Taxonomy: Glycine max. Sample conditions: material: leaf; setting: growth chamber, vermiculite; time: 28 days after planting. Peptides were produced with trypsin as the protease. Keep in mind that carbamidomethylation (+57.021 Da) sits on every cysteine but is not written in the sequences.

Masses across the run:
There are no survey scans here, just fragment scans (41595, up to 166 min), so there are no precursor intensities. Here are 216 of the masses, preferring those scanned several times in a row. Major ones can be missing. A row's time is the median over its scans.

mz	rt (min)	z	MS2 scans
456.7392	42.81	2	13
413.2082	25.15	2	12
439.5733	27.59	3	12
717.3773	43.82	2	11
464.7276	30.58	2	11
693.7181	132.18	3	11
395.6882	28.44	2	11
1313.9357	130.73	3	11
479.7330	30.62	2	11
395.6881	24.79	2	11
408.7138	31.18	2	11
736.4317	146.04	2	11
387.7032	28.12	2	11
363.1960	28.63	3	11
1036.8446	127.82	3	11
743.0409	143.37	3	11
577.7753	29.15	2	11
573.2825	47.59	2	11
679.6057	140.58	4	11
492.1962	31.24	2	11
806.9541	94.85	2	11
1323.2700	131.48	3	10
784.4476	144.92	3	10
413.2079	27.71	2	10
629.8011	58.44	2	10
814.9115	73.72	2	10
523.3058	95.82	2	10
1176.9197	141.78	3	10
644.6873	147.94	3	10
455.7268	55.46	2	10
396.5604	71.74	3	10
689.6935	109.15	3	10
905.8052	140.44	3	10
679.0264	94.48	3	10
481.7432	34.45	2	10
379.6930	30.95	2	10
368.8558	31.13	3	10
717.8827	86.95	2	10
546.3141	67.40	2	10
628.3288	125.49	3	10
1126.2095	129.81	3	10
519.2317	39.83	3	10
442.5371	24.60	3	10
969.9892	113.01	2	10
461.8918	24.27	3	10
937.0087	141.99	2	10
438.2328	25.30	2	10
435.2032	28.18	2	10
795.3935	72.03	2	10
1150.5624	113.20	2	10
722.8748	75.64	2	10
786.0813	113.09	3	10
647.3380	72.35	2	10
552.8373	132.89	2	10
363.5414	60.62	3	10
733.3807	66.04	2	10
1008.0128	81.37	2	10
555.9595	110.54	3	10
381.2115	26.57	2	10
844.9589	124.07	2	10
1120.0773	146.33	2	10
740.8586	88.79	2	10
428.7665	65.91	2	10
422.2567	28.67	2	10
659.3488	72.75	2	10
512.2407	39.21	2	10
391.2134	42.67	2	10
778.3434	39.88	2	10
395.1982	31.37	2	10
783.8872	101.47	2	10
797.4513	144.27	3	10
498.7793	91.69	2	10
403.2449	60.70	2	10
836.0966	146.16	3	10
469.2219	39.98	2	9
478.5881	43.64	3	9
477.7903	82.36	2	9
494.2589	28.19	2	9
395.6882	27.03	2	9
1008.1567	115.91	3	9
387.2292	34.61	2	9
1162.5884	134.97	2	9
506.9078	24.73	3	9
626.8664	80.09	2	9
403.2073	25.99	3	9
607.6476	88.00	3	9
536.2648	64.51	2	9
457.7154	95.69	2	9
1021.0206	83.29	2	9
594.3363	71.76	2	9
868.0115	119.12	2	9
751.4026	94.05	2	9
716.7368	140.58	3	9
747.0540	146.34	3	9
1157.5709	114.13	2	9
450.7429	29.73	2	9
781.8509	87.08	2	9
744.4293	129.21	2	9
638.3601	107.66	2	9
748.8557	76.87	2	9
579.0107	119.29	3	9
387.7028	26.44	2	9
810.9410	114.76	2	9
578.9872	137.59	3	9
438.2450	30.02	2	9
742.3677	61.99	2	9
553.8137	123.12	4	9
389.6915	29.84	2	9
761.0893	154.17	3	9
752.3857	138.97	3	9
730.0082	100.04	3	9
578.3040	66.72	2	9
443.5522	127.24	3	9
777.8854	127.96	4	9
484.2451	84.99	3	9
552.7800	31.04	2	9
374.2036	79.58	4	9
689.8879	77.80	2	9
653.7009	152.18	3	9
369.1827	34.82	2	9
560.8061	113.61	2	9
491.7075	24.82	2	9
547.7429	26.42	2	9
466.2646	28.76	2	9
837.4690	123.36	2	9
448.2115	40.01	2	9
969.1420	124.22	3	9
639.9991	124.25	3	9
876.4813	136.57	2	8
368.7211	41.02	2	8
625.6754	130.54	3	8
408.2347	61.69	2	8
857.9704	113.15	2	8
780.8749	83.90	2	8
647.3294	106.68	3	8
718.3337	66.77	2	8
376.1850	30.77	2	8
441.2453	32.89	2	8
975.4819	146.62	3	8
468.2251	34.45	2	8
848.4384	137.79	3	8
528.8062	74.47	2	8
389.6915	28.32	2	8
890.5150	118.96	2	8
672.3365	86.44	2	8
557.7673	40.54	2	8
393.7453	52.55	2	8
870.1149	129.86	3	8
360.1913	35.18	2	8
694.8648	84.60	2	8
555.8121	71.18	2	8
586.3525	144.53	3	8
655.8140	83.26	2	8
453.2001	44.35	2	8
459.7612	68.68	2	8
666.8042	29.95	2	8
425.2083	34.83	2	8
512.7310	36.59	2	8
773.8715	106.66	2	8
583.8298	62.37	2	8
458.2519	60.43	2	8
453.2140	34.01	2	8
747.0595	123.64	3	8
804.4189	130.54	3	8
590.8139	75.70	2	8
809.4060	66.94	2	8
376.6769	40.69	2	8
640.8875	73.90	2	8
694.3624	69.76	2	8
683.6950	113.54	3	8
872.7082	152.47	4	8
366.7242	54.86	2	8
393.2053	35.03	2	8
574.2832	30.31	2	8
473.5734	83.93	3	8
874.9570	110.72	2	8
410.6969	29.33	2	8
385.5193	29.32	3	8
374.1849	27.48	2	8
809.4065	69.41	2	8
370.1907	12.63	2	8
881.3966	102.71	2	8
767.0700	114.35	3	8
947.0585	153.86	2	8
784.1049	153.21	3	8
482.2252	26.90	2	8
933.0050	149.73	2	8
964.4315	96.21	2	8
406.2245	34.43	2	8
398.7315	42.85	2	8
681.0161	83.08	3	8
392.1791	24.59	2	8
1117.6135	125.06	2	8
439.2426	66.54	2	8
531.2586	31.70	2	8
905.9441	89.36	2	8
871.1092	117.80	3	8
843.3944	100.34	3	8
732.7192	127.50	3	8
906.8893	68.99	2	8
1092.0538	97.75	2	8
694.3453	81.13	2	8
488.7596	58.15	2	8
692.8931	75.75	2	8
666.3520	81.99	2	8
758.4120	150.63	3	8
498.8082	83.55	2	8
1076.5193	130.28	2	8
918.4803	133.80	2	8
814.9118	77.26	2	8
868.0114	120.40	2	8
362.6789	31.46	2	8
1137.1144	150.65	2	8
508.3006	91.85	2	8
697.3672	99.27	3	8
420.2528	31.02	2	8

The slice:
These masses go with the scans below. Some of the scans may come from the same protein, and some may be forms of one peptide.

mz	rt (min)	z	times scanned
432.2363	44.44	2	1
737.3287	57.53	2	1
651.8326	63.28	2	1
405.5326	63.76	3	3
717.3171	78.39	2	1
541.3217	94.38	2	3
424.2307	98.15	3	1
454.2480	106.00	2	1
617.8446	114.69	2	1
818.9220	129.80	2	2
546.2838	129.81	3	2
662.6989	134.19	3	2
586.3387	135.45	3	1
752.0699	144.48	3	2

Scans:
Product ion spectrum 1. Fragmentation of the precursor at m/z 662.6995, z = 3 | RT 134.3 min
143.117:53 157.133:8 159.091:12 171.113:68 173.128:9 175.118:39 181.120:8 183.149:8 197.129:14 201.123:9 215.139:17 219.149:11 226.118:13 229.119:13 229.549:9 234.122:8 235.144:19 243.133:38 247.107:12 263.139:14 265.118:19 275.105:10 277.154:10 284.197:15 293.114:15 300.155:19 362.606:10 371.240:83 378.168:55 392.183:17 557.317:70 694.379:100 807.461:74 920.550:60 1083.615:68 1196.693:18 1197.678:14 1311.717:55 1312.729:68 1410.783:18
Assignment: LGLEYVDLYLIHWPVR [0.99]
Interpreted peaks:
143.117 53 a2
157.133 8 none
159.091 12 Imm-W
171.113 68 b2
173.128 9 none
175.118 39 y1
181.120 8 none
183.149 8 none
197.129 14 int. PV
201.123 9 int. DL-CO
215.139 17 int. LE-CO
219.149 11 none
226.118 13 none
229.119 13 int. DL
229.549 9 none
234.122 8 none
235.144 19 int. YV-CO
243.133 38 int. LE
247.107 12 none
263.139 14 int. YV
265.118 19 int. EY-CO
275.105 10 int. EY-H2O
277.154 10 int. LY
284.197 15 b3
293.114 15 int. EY
300.155 19 int. GLE
362.606 10 none
371.240 83 y3
378.168 55 int. YVD
392.183 17 int. EYV
557.317 70 y4
694.379 100 y5
807.461 74 y6
920.550 60 y7
1083.615 68 y8
1196.693 18 y9
1197.678 14 none
1311.717 55 y10
1312.729 68 y10 iso1
1410.783 18 y11

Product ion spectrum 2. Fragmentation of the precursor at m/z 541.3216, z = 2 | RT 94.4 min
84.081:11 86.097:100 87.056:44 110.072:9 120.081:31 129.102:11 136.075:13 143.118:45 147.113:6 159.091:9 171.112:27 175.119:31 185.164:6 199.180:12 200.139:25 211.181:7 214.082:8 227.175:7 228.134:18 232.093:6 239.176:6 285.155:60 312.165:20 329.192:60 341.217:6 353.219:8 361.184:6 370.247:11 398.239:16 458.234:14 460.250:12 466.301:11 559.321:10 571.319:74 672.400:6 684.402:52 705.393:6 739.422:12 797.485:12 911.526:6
Assignment: GLNLIIEPGR [0.99]
Interpreted peaks:
84.081 11 none
86.097 100 Imm-L/I
87.056 44 Imm-N
110.072 9 none
120.081 31 none
129.102 11 none
136.075 13 none
143.118 45 a2
147.113 6 none
159.091 9 none
171.112 27 b2
175.119 31 y1
185.164 6 none
199.180 12 int. LI-CO
200.139 25 int. LN-CO
211.181 7 none
214.082 8 none
227.175 7 int. LI
228.134 18 int. LN
232.093 6 none
239.176 6 none
285.155 60 b3
312.165 20 y3-NH3
329.192 60 y3
341.217 6 int. LNL
353.219 8 none
361.184 6 none
370.247 11 a4
398.239 16 b4
458.234 14 y4
460.250 12 none
466.301 11 none
559.321 10 none
571.319 74 y5
672.400 6 none
684.402 52 y6
705.393 6 none
739.422 12 none
797.485 12 y7
911.526 6 y8

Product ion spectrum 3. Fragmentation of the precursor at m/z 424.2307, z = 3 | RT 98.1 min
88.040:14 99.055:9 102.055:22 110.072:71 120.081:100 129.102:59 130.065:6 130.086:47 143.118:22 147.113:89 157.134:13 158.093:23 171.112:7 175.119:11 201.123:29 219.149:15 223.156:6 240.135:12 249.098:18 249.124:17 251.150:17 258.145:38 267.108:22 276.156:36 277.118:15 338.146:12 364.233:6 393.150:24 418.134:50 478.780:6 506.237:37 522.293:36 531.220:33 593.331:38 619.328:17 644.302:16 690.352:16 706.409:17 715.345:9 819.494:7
Assignment: NAEHLLAVFEK [0.99]
Interpreted peaks:
88.040 14 none
99.055 9 none
102.055 22 Imm-E
110.072 71 Imm-H
120.081 100 Imm-F
129.102 59 y1-H2O
130.065 6 none
130.086 47 y1-NH3
143.118 22 int. AV-CO
147.113 89 y1
157.134 13 none
158.093 23 a2
171.112 7 int. AV
175.119 11 none
201.123 29 none
219.149 15 none
223.156 6 int. HL-CO
240.135 12 none
249.098 18 int. EH-H2O
249.124 17 int. FE-CO
251.150 17 int. HL
258.145 38 y2-H2O
267.108 22 int. EH
276.156 36 y2
277.118 15 int. FE
338.146 12 int. AEH
364.233 6 int. HLL
393.150 24 none
418.134 50 none
478.780 6 y8(2+)
506.237 37 none
522.293 36 y4
531.220 33 none
593.331 38 y5
619.328 17 none
644.302 16 none
690.352 16 none
706.409 17 y6
715.345 9 none
819.494 7 y7

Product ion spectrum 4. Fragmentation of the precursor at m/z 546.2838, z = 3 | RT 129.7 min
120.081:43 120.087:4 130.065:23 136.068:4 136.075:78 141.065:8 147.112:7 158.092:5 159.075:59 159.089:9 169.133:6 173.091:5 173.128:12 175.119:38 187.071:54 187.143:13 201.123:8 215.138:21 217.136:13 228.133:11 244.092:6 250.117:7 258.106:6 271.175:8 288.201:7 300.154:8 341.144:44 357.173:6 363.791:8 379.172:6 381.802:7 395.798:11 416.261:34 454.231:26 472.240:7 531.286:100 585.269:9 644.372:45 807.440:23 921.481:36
Assignment: DAATIMINYIDQIR [0.99]
Interpreted peaks:
120.081 43 none
120.087 4 none
130.065 23 none
136.068 4 none
136.075 78 Imm-Y
141.065 8 none
147.112 7 none
158.092 5 y1-NH3
159.075 59 a2
159.089 9 none
169.133 6 none
173.091 5 int. AT
173.128 12 none
175.119 38 y1
187.071 54 b2
187.143 13 int. TI-CO
201.123 8 none
215.138 21 int. TI
217.136 13 none
228.133 11 int. IN
244.092 6 int. DQ
250.117 7 none
258.106 6 b3
271.175 8 y2-NH3
288.201 7 y2
300.154 8 none
341.144 44 b4-H2O
357.173 6 int. IDQ
363.791 8 none
379.172 6 none
381.802 7 none
395.798 11 none
416.261 34 y3
454.231 26 b5-H2O
472.240 7 b5
531.286 100 y4
585.269 9 b6-H2O
644.372 45 y5
807.440 23 y6
921.481 36 y7

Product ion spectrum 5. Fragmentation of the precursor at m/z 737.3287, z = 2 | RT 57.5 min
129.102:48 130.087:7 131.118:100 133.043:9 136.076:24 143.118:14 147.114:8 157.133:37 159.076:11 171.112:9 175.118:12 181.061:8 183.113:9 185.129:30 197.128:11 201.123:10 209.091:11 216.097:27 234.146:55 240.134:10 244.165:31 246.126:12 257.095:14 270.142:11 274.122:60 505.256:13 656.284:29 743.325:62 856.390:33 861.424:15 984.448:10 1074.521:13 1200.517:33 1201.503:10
Assignment: LCSEQLSGSYDSK [0.99]
Interpreted peaks:
129.102 48 y1-H2O
130.087 7 y1-NH3
131.118 100 none
133.043 9 Imm-C(cam)
136.076 24 Imm-Y
143.118 14 none
147.114 8 y1
157.133 37 none
159.076 11 none
171.112 9 none
175.118 12 none
181.061 8 none
183.113 9 int. LS-H2O
185.129 30 none
197.128 11 none
201.123 10 int. LS
209.091 11 none
216.097 27 none
234.146 55 y2
240.134 10 none
244.165 31 none
246.126 12 a2
257.095 14 none
270.142 11 none
274.122 60 b2
505.256 13 none
656.284 29 y6
743.325 62 y7
856.390 33 y8
861.424 15 none
984.448 10 y9
1074.521 13 none
1200.517 33 y11
1201.503 10 none

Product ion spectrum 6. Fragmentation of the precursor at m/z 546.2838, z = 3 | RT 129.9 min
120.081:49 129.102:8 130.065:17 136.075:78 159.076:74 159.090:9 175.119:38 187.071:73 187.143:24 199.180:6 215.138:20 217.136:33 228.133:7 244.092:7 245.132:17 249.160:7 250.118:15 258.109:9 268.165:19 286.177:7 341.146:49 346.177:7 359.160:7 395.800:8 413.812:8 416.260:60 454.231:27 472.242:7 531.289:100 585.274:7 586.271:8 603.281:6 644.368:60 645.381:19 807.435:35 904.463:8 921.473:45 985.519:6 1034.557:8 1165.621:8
The same precursor as scan 4 and at about the same time. Shared peaks include that scan's b3, b5, y1, y3, y4, y5, y6 and y7.
Assignment: DAATIMINYIDQIR [0.99]
Interpreted peaks:
120.081 49 none
129.102 8 none
130.065 17 none
136.075 78 Imm-Y
159.076 74 a2
159.090 9 none
175.119 38 y1
187.071 73 b2
187.143 24 int. TI-CO
199.180 6 none
215.138 20 int. TI
217.136 33 int. IM-CO
228.133 7 int. IN
244.092 7 int. DQ
245.132 17 int. IM
249.160 7 none
250.118 15 none
258.109 9 b3
268.165 19 int. ATI-H2O
286.177 7 int. ATI
341.146 49 b4-H2O
346.177 7 int. TIM
359.160 7 b4
395.800 8 none
413.812 8 none
416.260 60 y3
454.231 27 b5-H2O
472.242 7 b5
531.289 100 y4
585.274 7 b6-H2O
586.271 8 none
603.281 6 b6
644.368 60 y5
645.381 19 none
807.435 35 y6
904.463 8 y7-NH3
921.473 45 y7
985.519 6 none
1034.557 8 y8
1165.621 8 none

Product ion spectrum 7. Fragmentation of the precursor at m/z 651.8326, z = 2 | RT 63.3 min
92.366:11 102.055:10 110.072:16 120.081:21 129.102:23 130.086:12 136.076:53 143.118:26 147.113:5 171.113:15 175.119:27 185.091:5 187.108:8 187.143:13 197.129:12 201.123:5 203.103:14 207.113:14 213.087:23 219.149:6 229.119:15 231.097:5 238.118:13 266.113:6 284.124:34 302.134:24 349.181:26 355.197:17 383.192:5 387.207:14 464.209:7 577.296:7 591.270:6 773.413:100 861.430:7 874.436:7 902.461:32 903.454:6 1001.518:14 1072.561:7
Assignment: ETAVEPVLDSSR [0.99]
Interpreted peaks:
92.366 11 none
102.055 10 a1
110.072 16 none
120.081 21 none
129.102 23 none
130.086 12 none
136.076 53 none
143.118 26 int. AV-CO
147.113 5 none
171.113 15 int. AV
175.119 27 y1
185.091 5 none
187.108 8 none
187.143 13 none
197.129 12 int. PV
201.123 5 int. VE-CO
203.103 14 a2
207.113 14 none
213.087 23 b2-H2O
219.149 6 none
229.119 15 int. VE
231.097 5 b2
238.118 13 none
266.113 6 none
284.124 34 b3-H2O
302.134 24 b3
349.181 26 y3
355.197 17 none
383.192 5 b4-H2O
387.207 14 y7(2+)
464.209 7 y4
577.296 7 y5
591.270 6 none
773.413 100 y7
861.430 7 none
874.436 7 none
902.461 32 y8
903.454 6 none
1001.518 14 y9
1072.561 7 y10

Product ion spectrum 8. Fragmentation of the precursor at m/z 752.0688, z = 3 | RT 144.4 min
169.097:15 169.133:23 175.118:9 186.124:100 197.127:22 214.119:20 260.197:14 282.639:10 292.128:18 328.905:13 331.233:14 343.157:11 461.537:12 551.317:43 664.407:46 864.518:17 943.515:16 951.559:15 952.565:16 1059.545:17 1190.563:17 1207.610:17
Assignment: NVEAYKDALEGLSSIIGYAIK [0.90]
Interpreted peaks:
169.097 15 none
169.133 23 none
175.118 9 none
186.124 100 a2
197.127 22 none
214.119 20 b2
260.197 14 y2
282.639 10 none
292.128 18 int. GYA
328.905 13 none
331.233 14 y3
343.157 11 b3
461.537 12 none
551.317 43 y5
664.407 46 y6
864.518 17 y8
943.515 16 none
951.559 15 y9
952.565 16 y9 iso1
1059.545 17 none
1190.563 17 b11
1207.610 17 none

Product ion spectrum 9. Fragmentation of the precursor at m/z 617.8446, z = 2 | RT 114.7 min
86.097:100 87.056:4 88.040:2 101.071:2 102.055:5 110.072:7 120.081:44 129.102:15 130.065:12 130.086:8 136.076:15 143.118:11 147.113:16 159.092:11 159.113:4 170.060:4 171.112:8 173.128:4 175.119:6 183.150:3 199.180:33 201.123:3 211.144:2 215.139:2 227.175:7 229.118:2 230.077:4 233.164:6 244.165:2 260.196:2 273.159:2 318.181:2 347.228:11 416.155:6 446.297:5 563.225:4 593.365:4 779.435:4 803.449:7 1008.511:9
Assignment: LLNDWFVSIK [0.99]
Interpreted peaks:
86.097 100 Imm-L/I
87.056 4 Imm-N
88.040 2 Imm-D
101.071 2 none
102.055 5 none
110.072 7 none
120.081 44 Imm-F
129.102 15 y1-H2O
130.065 12 none
130.086 8 y1-NH3
136.076 15 none
143.118 11 none
147.113 16 y1
159.092 11 Imm-W
159.113 4 none
170.060 4 none
171.112 8 none
173.128 4 int. SI-CO
175.119 6 none
183.150 3 none
199.180 33 a2
201.123 3 int. SI
211.144 2 none
215.139 2 none
227.175 7 b2
229.118 2 none
230.077 4 int. ND
233.164 6 none
244.165 2 none
260.196 2 y2
273.159 2 none
318.181 2 none
347.228 11 y3
416.155 6 int. NDW
446.297 5 y4
563.225 4 int. NDWF
593.365 4 y5
779.435 4 y6
803.449 7 none
1008.511 9 y8

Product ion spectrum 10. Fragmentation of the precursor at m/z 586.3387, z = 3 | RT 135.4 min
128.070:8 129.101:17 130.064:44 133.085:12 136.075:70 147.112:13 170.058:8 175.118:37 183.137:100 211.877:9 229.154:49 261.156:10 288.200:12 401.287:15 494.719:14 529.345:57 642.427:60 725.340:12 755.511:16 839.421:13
Assignment: ISSHTIEAYLIQILR [0.99]
Interpreted peaks:
128.070 8 none
129.101 17 none
130.064 44 none
133.085 12 none
136.075 70 Imm-Y
147.112 13 none
170.058 8 none
175.118 37 y1
183.137 100 none
211.877 9 none
229.154 49 none
261.156 10 none
288.200 12 y2
401.287 15 y3
494.719 14 none
529.345 57 y4
642.427 60 y5
725.340 12 none
755.511 16 y6
839.421 13 b8

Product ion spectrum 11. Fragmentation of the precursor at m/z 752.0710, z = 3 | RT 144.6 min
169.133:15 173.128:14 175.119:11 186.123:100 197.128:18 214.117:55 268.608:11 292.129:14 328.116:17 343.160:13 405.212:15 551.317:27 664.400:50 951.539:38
The same precursor as scan 8 and at about the same time. Shared peaks include scan 8's b2, b3, y5, y6 and y9.
Assignment: NVEAYKDALEGLSSIIGYAIK [0.90]
Interpreted peaks:
169.133 15 none
173.128 14 none
175.119 11 none
186.123 100 a2
197.128 18 none
214.117 55 b2
268.608 11 none
292.129 14 int. GYA
328.116 17 none
343.160 13 b3
405.212 15 int. IGYA
551.317 27 y5
664.400 50 y6
951.539 38 y9

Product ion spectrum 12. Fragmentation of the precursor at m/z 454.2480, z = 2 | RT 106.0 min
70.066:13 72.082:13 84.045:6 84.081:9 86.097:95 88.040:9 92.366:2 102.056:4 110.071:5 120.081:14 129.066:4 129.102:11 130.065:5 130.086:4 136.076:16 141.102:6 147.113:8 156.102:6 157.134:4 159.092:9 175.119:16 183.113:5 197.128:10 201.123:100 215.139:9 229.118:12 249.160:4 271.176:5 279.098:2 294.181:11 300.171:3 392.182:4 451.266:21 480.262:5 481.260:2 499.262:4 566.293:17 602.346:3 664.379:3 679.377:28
Assignment: DILDYLR [0.95]
Interpreted peaks:
70.066 13 none
72.082 13 none
84.045 6 none
84.081 9 none
86.097 95 Imm-L/I
88.040 9 a1
92.366 2 none
102.056 4 none
110.071 5 none
120.081 14 none
129.066 4 none
129.102 11 none
130.065 5 none
130.086 4 none
136.076 16 Imm-Y
141.102 6 none
147.113 8 none
156.102 6 none
157.134 4 none
159.092 9 none
175.119 16 y1
183.113 5 none
197.128 10 none
201.123 100 a2
215.139 9 none
229.118 12 b2
249.160 4 none
271.176 5 y2-NH3
279.098 2 int. DY
294.181 11 none
300.171 3 none
392.182 4 int. LDY
451.266 21 y3
480.262 5 none
481.260 2 none
499.262 4 none
566.293 17 y4
602.346 3 none
664.379 3 none
679.377 28 y5

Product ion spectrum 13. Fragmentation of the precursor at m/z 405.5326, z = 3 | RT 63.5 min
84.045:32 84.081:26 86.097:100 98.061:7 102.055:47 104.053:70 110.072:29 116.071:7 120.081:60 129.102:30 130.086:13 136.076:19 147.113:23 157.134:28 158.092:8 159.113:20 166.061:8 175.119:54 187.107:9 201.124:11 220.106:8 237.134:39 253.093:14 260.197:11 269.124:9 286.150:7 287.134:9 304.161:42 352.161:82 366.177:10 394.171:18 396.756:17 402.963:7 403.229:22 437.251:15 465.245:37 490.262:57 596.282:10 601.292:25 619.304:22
Assignment: VHDIMESVER [0.99]
Interpreted peaks:
84.045 32 Imm-E-H2O
84.081 26 none
86.097 100 Imm-L/I
98.061 7 none
102.055 47 Imm-E
104.053 70 Imm-M
110.072 29 Imm-H
116.071 7 none
120.081 60 none
129.102 30 none
130.086 13 none
136.076 19 none
147.113 23 none
157.134 28 none
158.092 8 y1-NH3
159.113 20 int. SV-CO
166.061 8 none
175.119 54 y1
187.107 9 int. SV
201.124 11 none
220.106 8 none
237.134 39 b2
253.093 14 int. HD
260.197 11 none
269.124 9 none
286.150 7 y2-H2O
287.134 9 y2-NH3
304.161 42 y2
352.161 82 b3
366.177 10 int. HDI
394.171 18 none
396.756 17 none
402.963 7 none
403.229 22 y3
437.251 15 a4
465.245 37 b4
490.262 57 y4
596.282 10 b5
601.292 25 y5-H2O
619.304 22 y5

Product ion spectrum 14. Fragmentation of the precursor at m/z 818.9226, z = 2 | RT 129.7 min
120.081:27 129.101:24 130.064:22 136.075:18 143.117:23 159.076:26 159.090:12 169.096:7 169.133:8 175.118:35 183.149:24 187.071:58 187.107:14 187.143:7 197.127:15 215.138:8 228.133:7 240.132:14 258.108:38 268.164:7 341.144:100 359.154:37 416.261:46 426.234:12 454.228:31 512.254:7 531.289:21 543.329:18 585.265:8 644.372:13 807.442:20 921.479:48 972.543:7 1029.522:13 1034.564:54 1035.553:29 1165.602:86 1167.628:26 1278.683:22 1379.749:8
Same neutral mass as scan 4, at another charge and at about the same time. The peaks in common include that scan's b2, b3, y1, y3, y4, y5, y6 and y7.
Assignment: DAATIMINYIDQIR [0.99]
Interpreted peaks:
120.081 27 none
129.101 24 none
130.064 22 none
136.075 18 Imm-Y
143.117 23 none
159.076 26 a2
159.090 12 none
169.096 7 none
169.133 8 none
175.118 35 y1
183.149 24 none
187.071 58 b2
187.107 14 none
187.143 7 int. TI-CO
197.127 15 int. TI-H2O
215.138 8 int. TI
228.133 7 int. IN
240.132 14 none
258.108 38 b3
268.164 7 none
341.144 100 b4-H2O
359.154 37 b4
416.261 46 y3
426.234 12 none
454.228 31 b5-H2O
512.254 7 none
531.289 21 y4
543.329 18 none
585.265 8 b6-H2O
644.372 13 y5
807.442 20 y6
921.479 48 y7
972.543 7 none
1029.522 13 none
1034.564 54 y8
1035.553 29 none
1165.602 86 y9
1167.628 26 none
1278.683 22 y10
1379.749 8 y11

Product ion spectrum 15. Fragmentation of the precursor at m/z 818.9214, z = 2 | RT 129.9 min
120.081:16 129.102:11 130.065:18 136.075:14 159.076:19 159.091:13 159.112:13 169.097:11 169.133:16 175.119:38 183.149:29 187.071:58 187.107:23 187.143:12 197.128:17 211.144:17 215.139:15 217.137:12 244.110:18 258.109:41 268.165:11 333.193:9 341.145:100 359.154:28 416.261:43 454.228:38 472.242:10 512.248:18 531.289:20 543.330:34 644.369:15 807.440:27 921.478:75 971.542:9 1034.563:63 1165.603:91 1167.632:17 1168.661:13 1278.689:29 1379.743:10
Same neutral mass as scan 4, in a different charge state and at about the same time. Shared peaks include that scan's b3, b5, y1, y3, y4, y5, y6 and y7.
Assignment: DAATIMINYIDQIR [0.99]
Interpreted peaks:
120.081 16 none
129.102 11 none
130.065 18 none
136.075 14 Imm-Y
159.076 19 a2
159.091 13 none
159.112 13 none
169.097 11 none
169.133 16 none
175.119 38 y1
183.149 29 none
187.071 58 b2
187.107 23 none
187.143 12 int. TI-CO
197.128 17 int. TI-H2O
211.144 17 none
215.139 15 int. TI
217.137 12 none
244.110 18 none
258.109 41 b3
268.165 11 none
333.193 9 none
341.145 100 b4-H2O
359.154 28 b4
416.261 43 y3
454.228 38 b5-H2O
472.242 10 b5
512.248 18 none
531.289 20 y4
543.330 34 none
644.369 15 y5
807.440 27 y6
921.478 75 y7
971.542 9 none
1034.563 63 y8
1165.603 91 y9
1167.632 17 none
1168.661 13 none
1278.689 29 y10
1379.743 10 y11

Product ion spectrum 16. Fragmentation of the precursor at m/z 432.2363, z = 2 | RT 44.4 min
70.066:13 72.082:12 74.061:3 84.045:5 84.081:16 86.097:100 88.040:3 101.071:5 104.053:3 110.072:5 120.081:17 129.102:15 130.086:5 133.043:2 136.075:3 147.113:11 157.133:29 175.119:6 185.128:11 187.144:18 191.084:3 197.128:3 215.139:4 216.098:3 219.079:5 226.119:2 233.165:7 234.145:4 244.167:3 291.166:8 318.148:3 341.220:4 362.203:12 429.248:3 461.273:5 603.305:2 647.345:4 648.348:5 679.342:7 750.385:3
Assignment: LASMVAGSK [0.99]
Interpreted peaks:
70.066 13 none
72.082 12 Imm-V
74.061 3 none
84.045 5 none
84.081 16 Imm-K-NH3
86.097 100 Imm-L/I
88.040 3 none
101.071 5 none
104.053 3 Imm-M
110.072 5 none
120.081 17 none
129.102 15 y1-H2O
130.086 5 y1-NH3
133.043 2 none
136.075 3 none
147.113 11 y1
157.133 29 a2
175.119 6 none
185.128 11 b2
187.144 18 none
191.084 3 int. SM-CO
197.128 3 none
215.139 4 none
216.098 3 int. AGS
219.079 5 int. SM
226.119 2 none
233.165 7 none
234.145 4 y2
244.167 3 a3
291.166 8 y3
318.148 3 int. SMV
341.220 4 none
362.203 12 y4
429.248 3 none
461.273 5 y5
603.305 2 none
647.345 4 none
648.348 5 none
679.342 7 y7
750.385 3 y8

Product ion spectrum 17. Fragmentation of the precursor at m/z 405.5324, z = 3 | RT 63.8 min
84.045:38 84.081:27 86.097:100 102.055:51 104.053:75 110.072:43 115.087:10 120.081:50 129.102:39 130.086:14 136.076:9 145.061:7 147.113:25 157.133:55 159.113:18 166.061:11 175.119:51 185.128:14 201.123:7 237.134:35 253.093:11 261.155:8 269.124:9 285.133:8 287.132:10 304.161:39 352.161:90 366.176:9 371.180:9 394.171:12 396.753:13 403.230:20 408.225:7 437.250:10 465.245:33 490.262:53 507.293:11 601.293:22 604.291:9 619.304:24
Same precursor as scan 13 and at about the same time. Recurring here: scan 13's b2, b3, b4, y1, y2, y3, y4 and y5.
Assignment: VHDIMESVER [0.99]
Interpreted peaks:
84.045 38 Imm-E-H2O
84.081 27 none
86.097 100 Imm-L/I
102.055 51 Imm-E
104.053 75 Imm-M
110.072 43 Imm-H
115.087 10 none
120.081 50 none
129.102 39 none
130.086 14 none
136.076 9 none
145.061 7 none
147.113 25 none
157.133 55 none
159.113 18 none
166.061 11 none
175.119 51 y1
185.128 14 none
201.123 7 none
237.134 35 b2
253.093 11 int. HD
261.155 8 none
269.124 9 none
285.133 8 none
287.132 10 y2-NH3
304.161 39 y2
352.161 90 b3
366.176 9 int. HDI
371.180 9 none
394.171 12 none
396.753 13 none
403.230 20 y3
408.225 7 none
437.250 10 a4
465.245 33 b4
490.262 53 y4
507.293 11 none
601.293 22 y5-H2O
604.291 9 none
619.304 24 y5

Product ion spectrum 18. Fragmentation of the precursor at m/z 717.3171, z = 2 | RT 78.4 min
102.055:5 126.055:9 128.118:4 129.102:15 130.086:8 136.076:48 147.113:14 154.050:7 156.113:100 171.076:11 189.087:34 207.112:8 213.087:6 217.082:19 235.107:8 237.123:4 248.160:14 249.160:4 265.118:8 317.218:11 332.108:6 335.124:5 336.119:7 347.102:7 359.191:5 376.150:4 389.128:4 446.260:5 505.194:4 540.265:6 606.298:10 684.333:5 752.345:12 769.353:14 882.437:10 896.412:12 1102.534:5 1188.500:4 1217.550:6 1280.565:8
Assignment: SEDGYLYCEGLK [0.99]
Interpreted peaks:
102.055 5 Imm-E
126.055 9 none
128.118 4 none
129.102 15 y1-H2O
130.086 8 y1-NH3
136.076 48 Imm-Y
147.113 14 y1
154.050 7 none
156.113 100 none
171.076 11 none
189.087 34 a2
207.112 8 none
213.087 6 none
217.082 19 b2
235.107 8 none
237.123 4 none
248.160 14 none
249.160 4 none
265.118 8 none
317.218 11 y3
332.108 6 b3
335.124 5 none
336.119 7 int. DGY
347.102 7 int. CEG
359.191 5 none
376.150 4 none
389.128 4 b4
446.260 5 y4
505.194 4 none
540.265 6 none
606.298 10 none
684.333 5 none
752.345 12 none
769.353 14 y6
882.437 10 y7
896.412 12 none
1102.534 5 none
1188.500 4 none
1217.550 6 y10
1280.565 8 none

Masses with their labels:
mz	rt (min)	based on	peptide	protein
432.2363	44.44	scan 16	LASMVAGSK	Spermatogenesis-associated protein 20-like TRX domain-containing protein (I1JQI7)
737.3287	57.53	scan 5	LCSEQLSGSYDSK	Spermatogenesis-associated protein 20-like TRX domain-containing protein (I1JQI7)
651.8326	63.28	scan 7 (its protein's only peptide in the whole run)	ETAVEPVLDSSR	NECAP PHear domain-containing protein (I1LYM0) (rests on one peptide)
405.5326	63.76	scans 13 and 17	VHDIMESVER	diaminopimelate decarboxylase (C6TA11)
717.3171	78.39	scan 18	SEDGYLYCEGLK	diaminopimelate decarboxylase (C6TA11)
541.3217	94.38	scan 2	GLNLIIEPGR	diaminopimelate decarboxylase (C6TA11)
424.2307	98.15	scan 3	NAEHLLAVFEK	Spermatogenesis-associated protein 20-like TRX domain-containing protein (I1JQI7)
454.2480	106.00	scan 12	DILDYLR	Spermatogenesis-associated protein 20-like TRX domain-containing protein (I1JQI7)
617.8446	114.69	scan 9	LLNDWFVSIK	Spermatogenesis-associated protein 20-like TRX domain-containing protein (I1JQI7)
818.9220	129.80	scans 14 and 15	DAATIMINYIDQIR	diaminopimelate decarboxylase (C6TA11)
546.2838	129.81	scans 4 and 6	DAATIMINYIDQIR	diaminopimelate decarboxylase (C6TA11)
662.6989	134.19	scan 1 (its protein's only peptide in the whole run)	LGLEYVDLYLIHWPVR	CHR3 (rests on one peptide)
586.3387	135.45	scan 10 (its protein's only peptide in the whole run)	ISSHTIEAYLIQILR	ABC1 atypical kinase-like domain-containing protein (I1LXM9) (rests on one peptide)
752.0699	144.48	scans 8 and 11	NVEAYKDALEGLSSIIGYAIK	diaminopimelate decarboxylase (C6TA11)

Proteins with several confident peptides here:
- Scans 2, 4, 6, 8, 11, 13, 14, 15, 17 and 18: 5 peptides of diaminopimelate decarboxylase (LOC100786832, C6TA11). These scans cover residues 74-95, 109-129, 281-294 and 338-347 of its 488 residues.
- Scans 3, 5, 9, 12 and 16: 5 peptides of Spermatogenesis-associated protein 20-like TRX domain-containing protein (LOC100777751, I1JQI7). These scans cover residues 131-140, 249-261, 369-375, 662-670 and 677-687 of its 809 residues.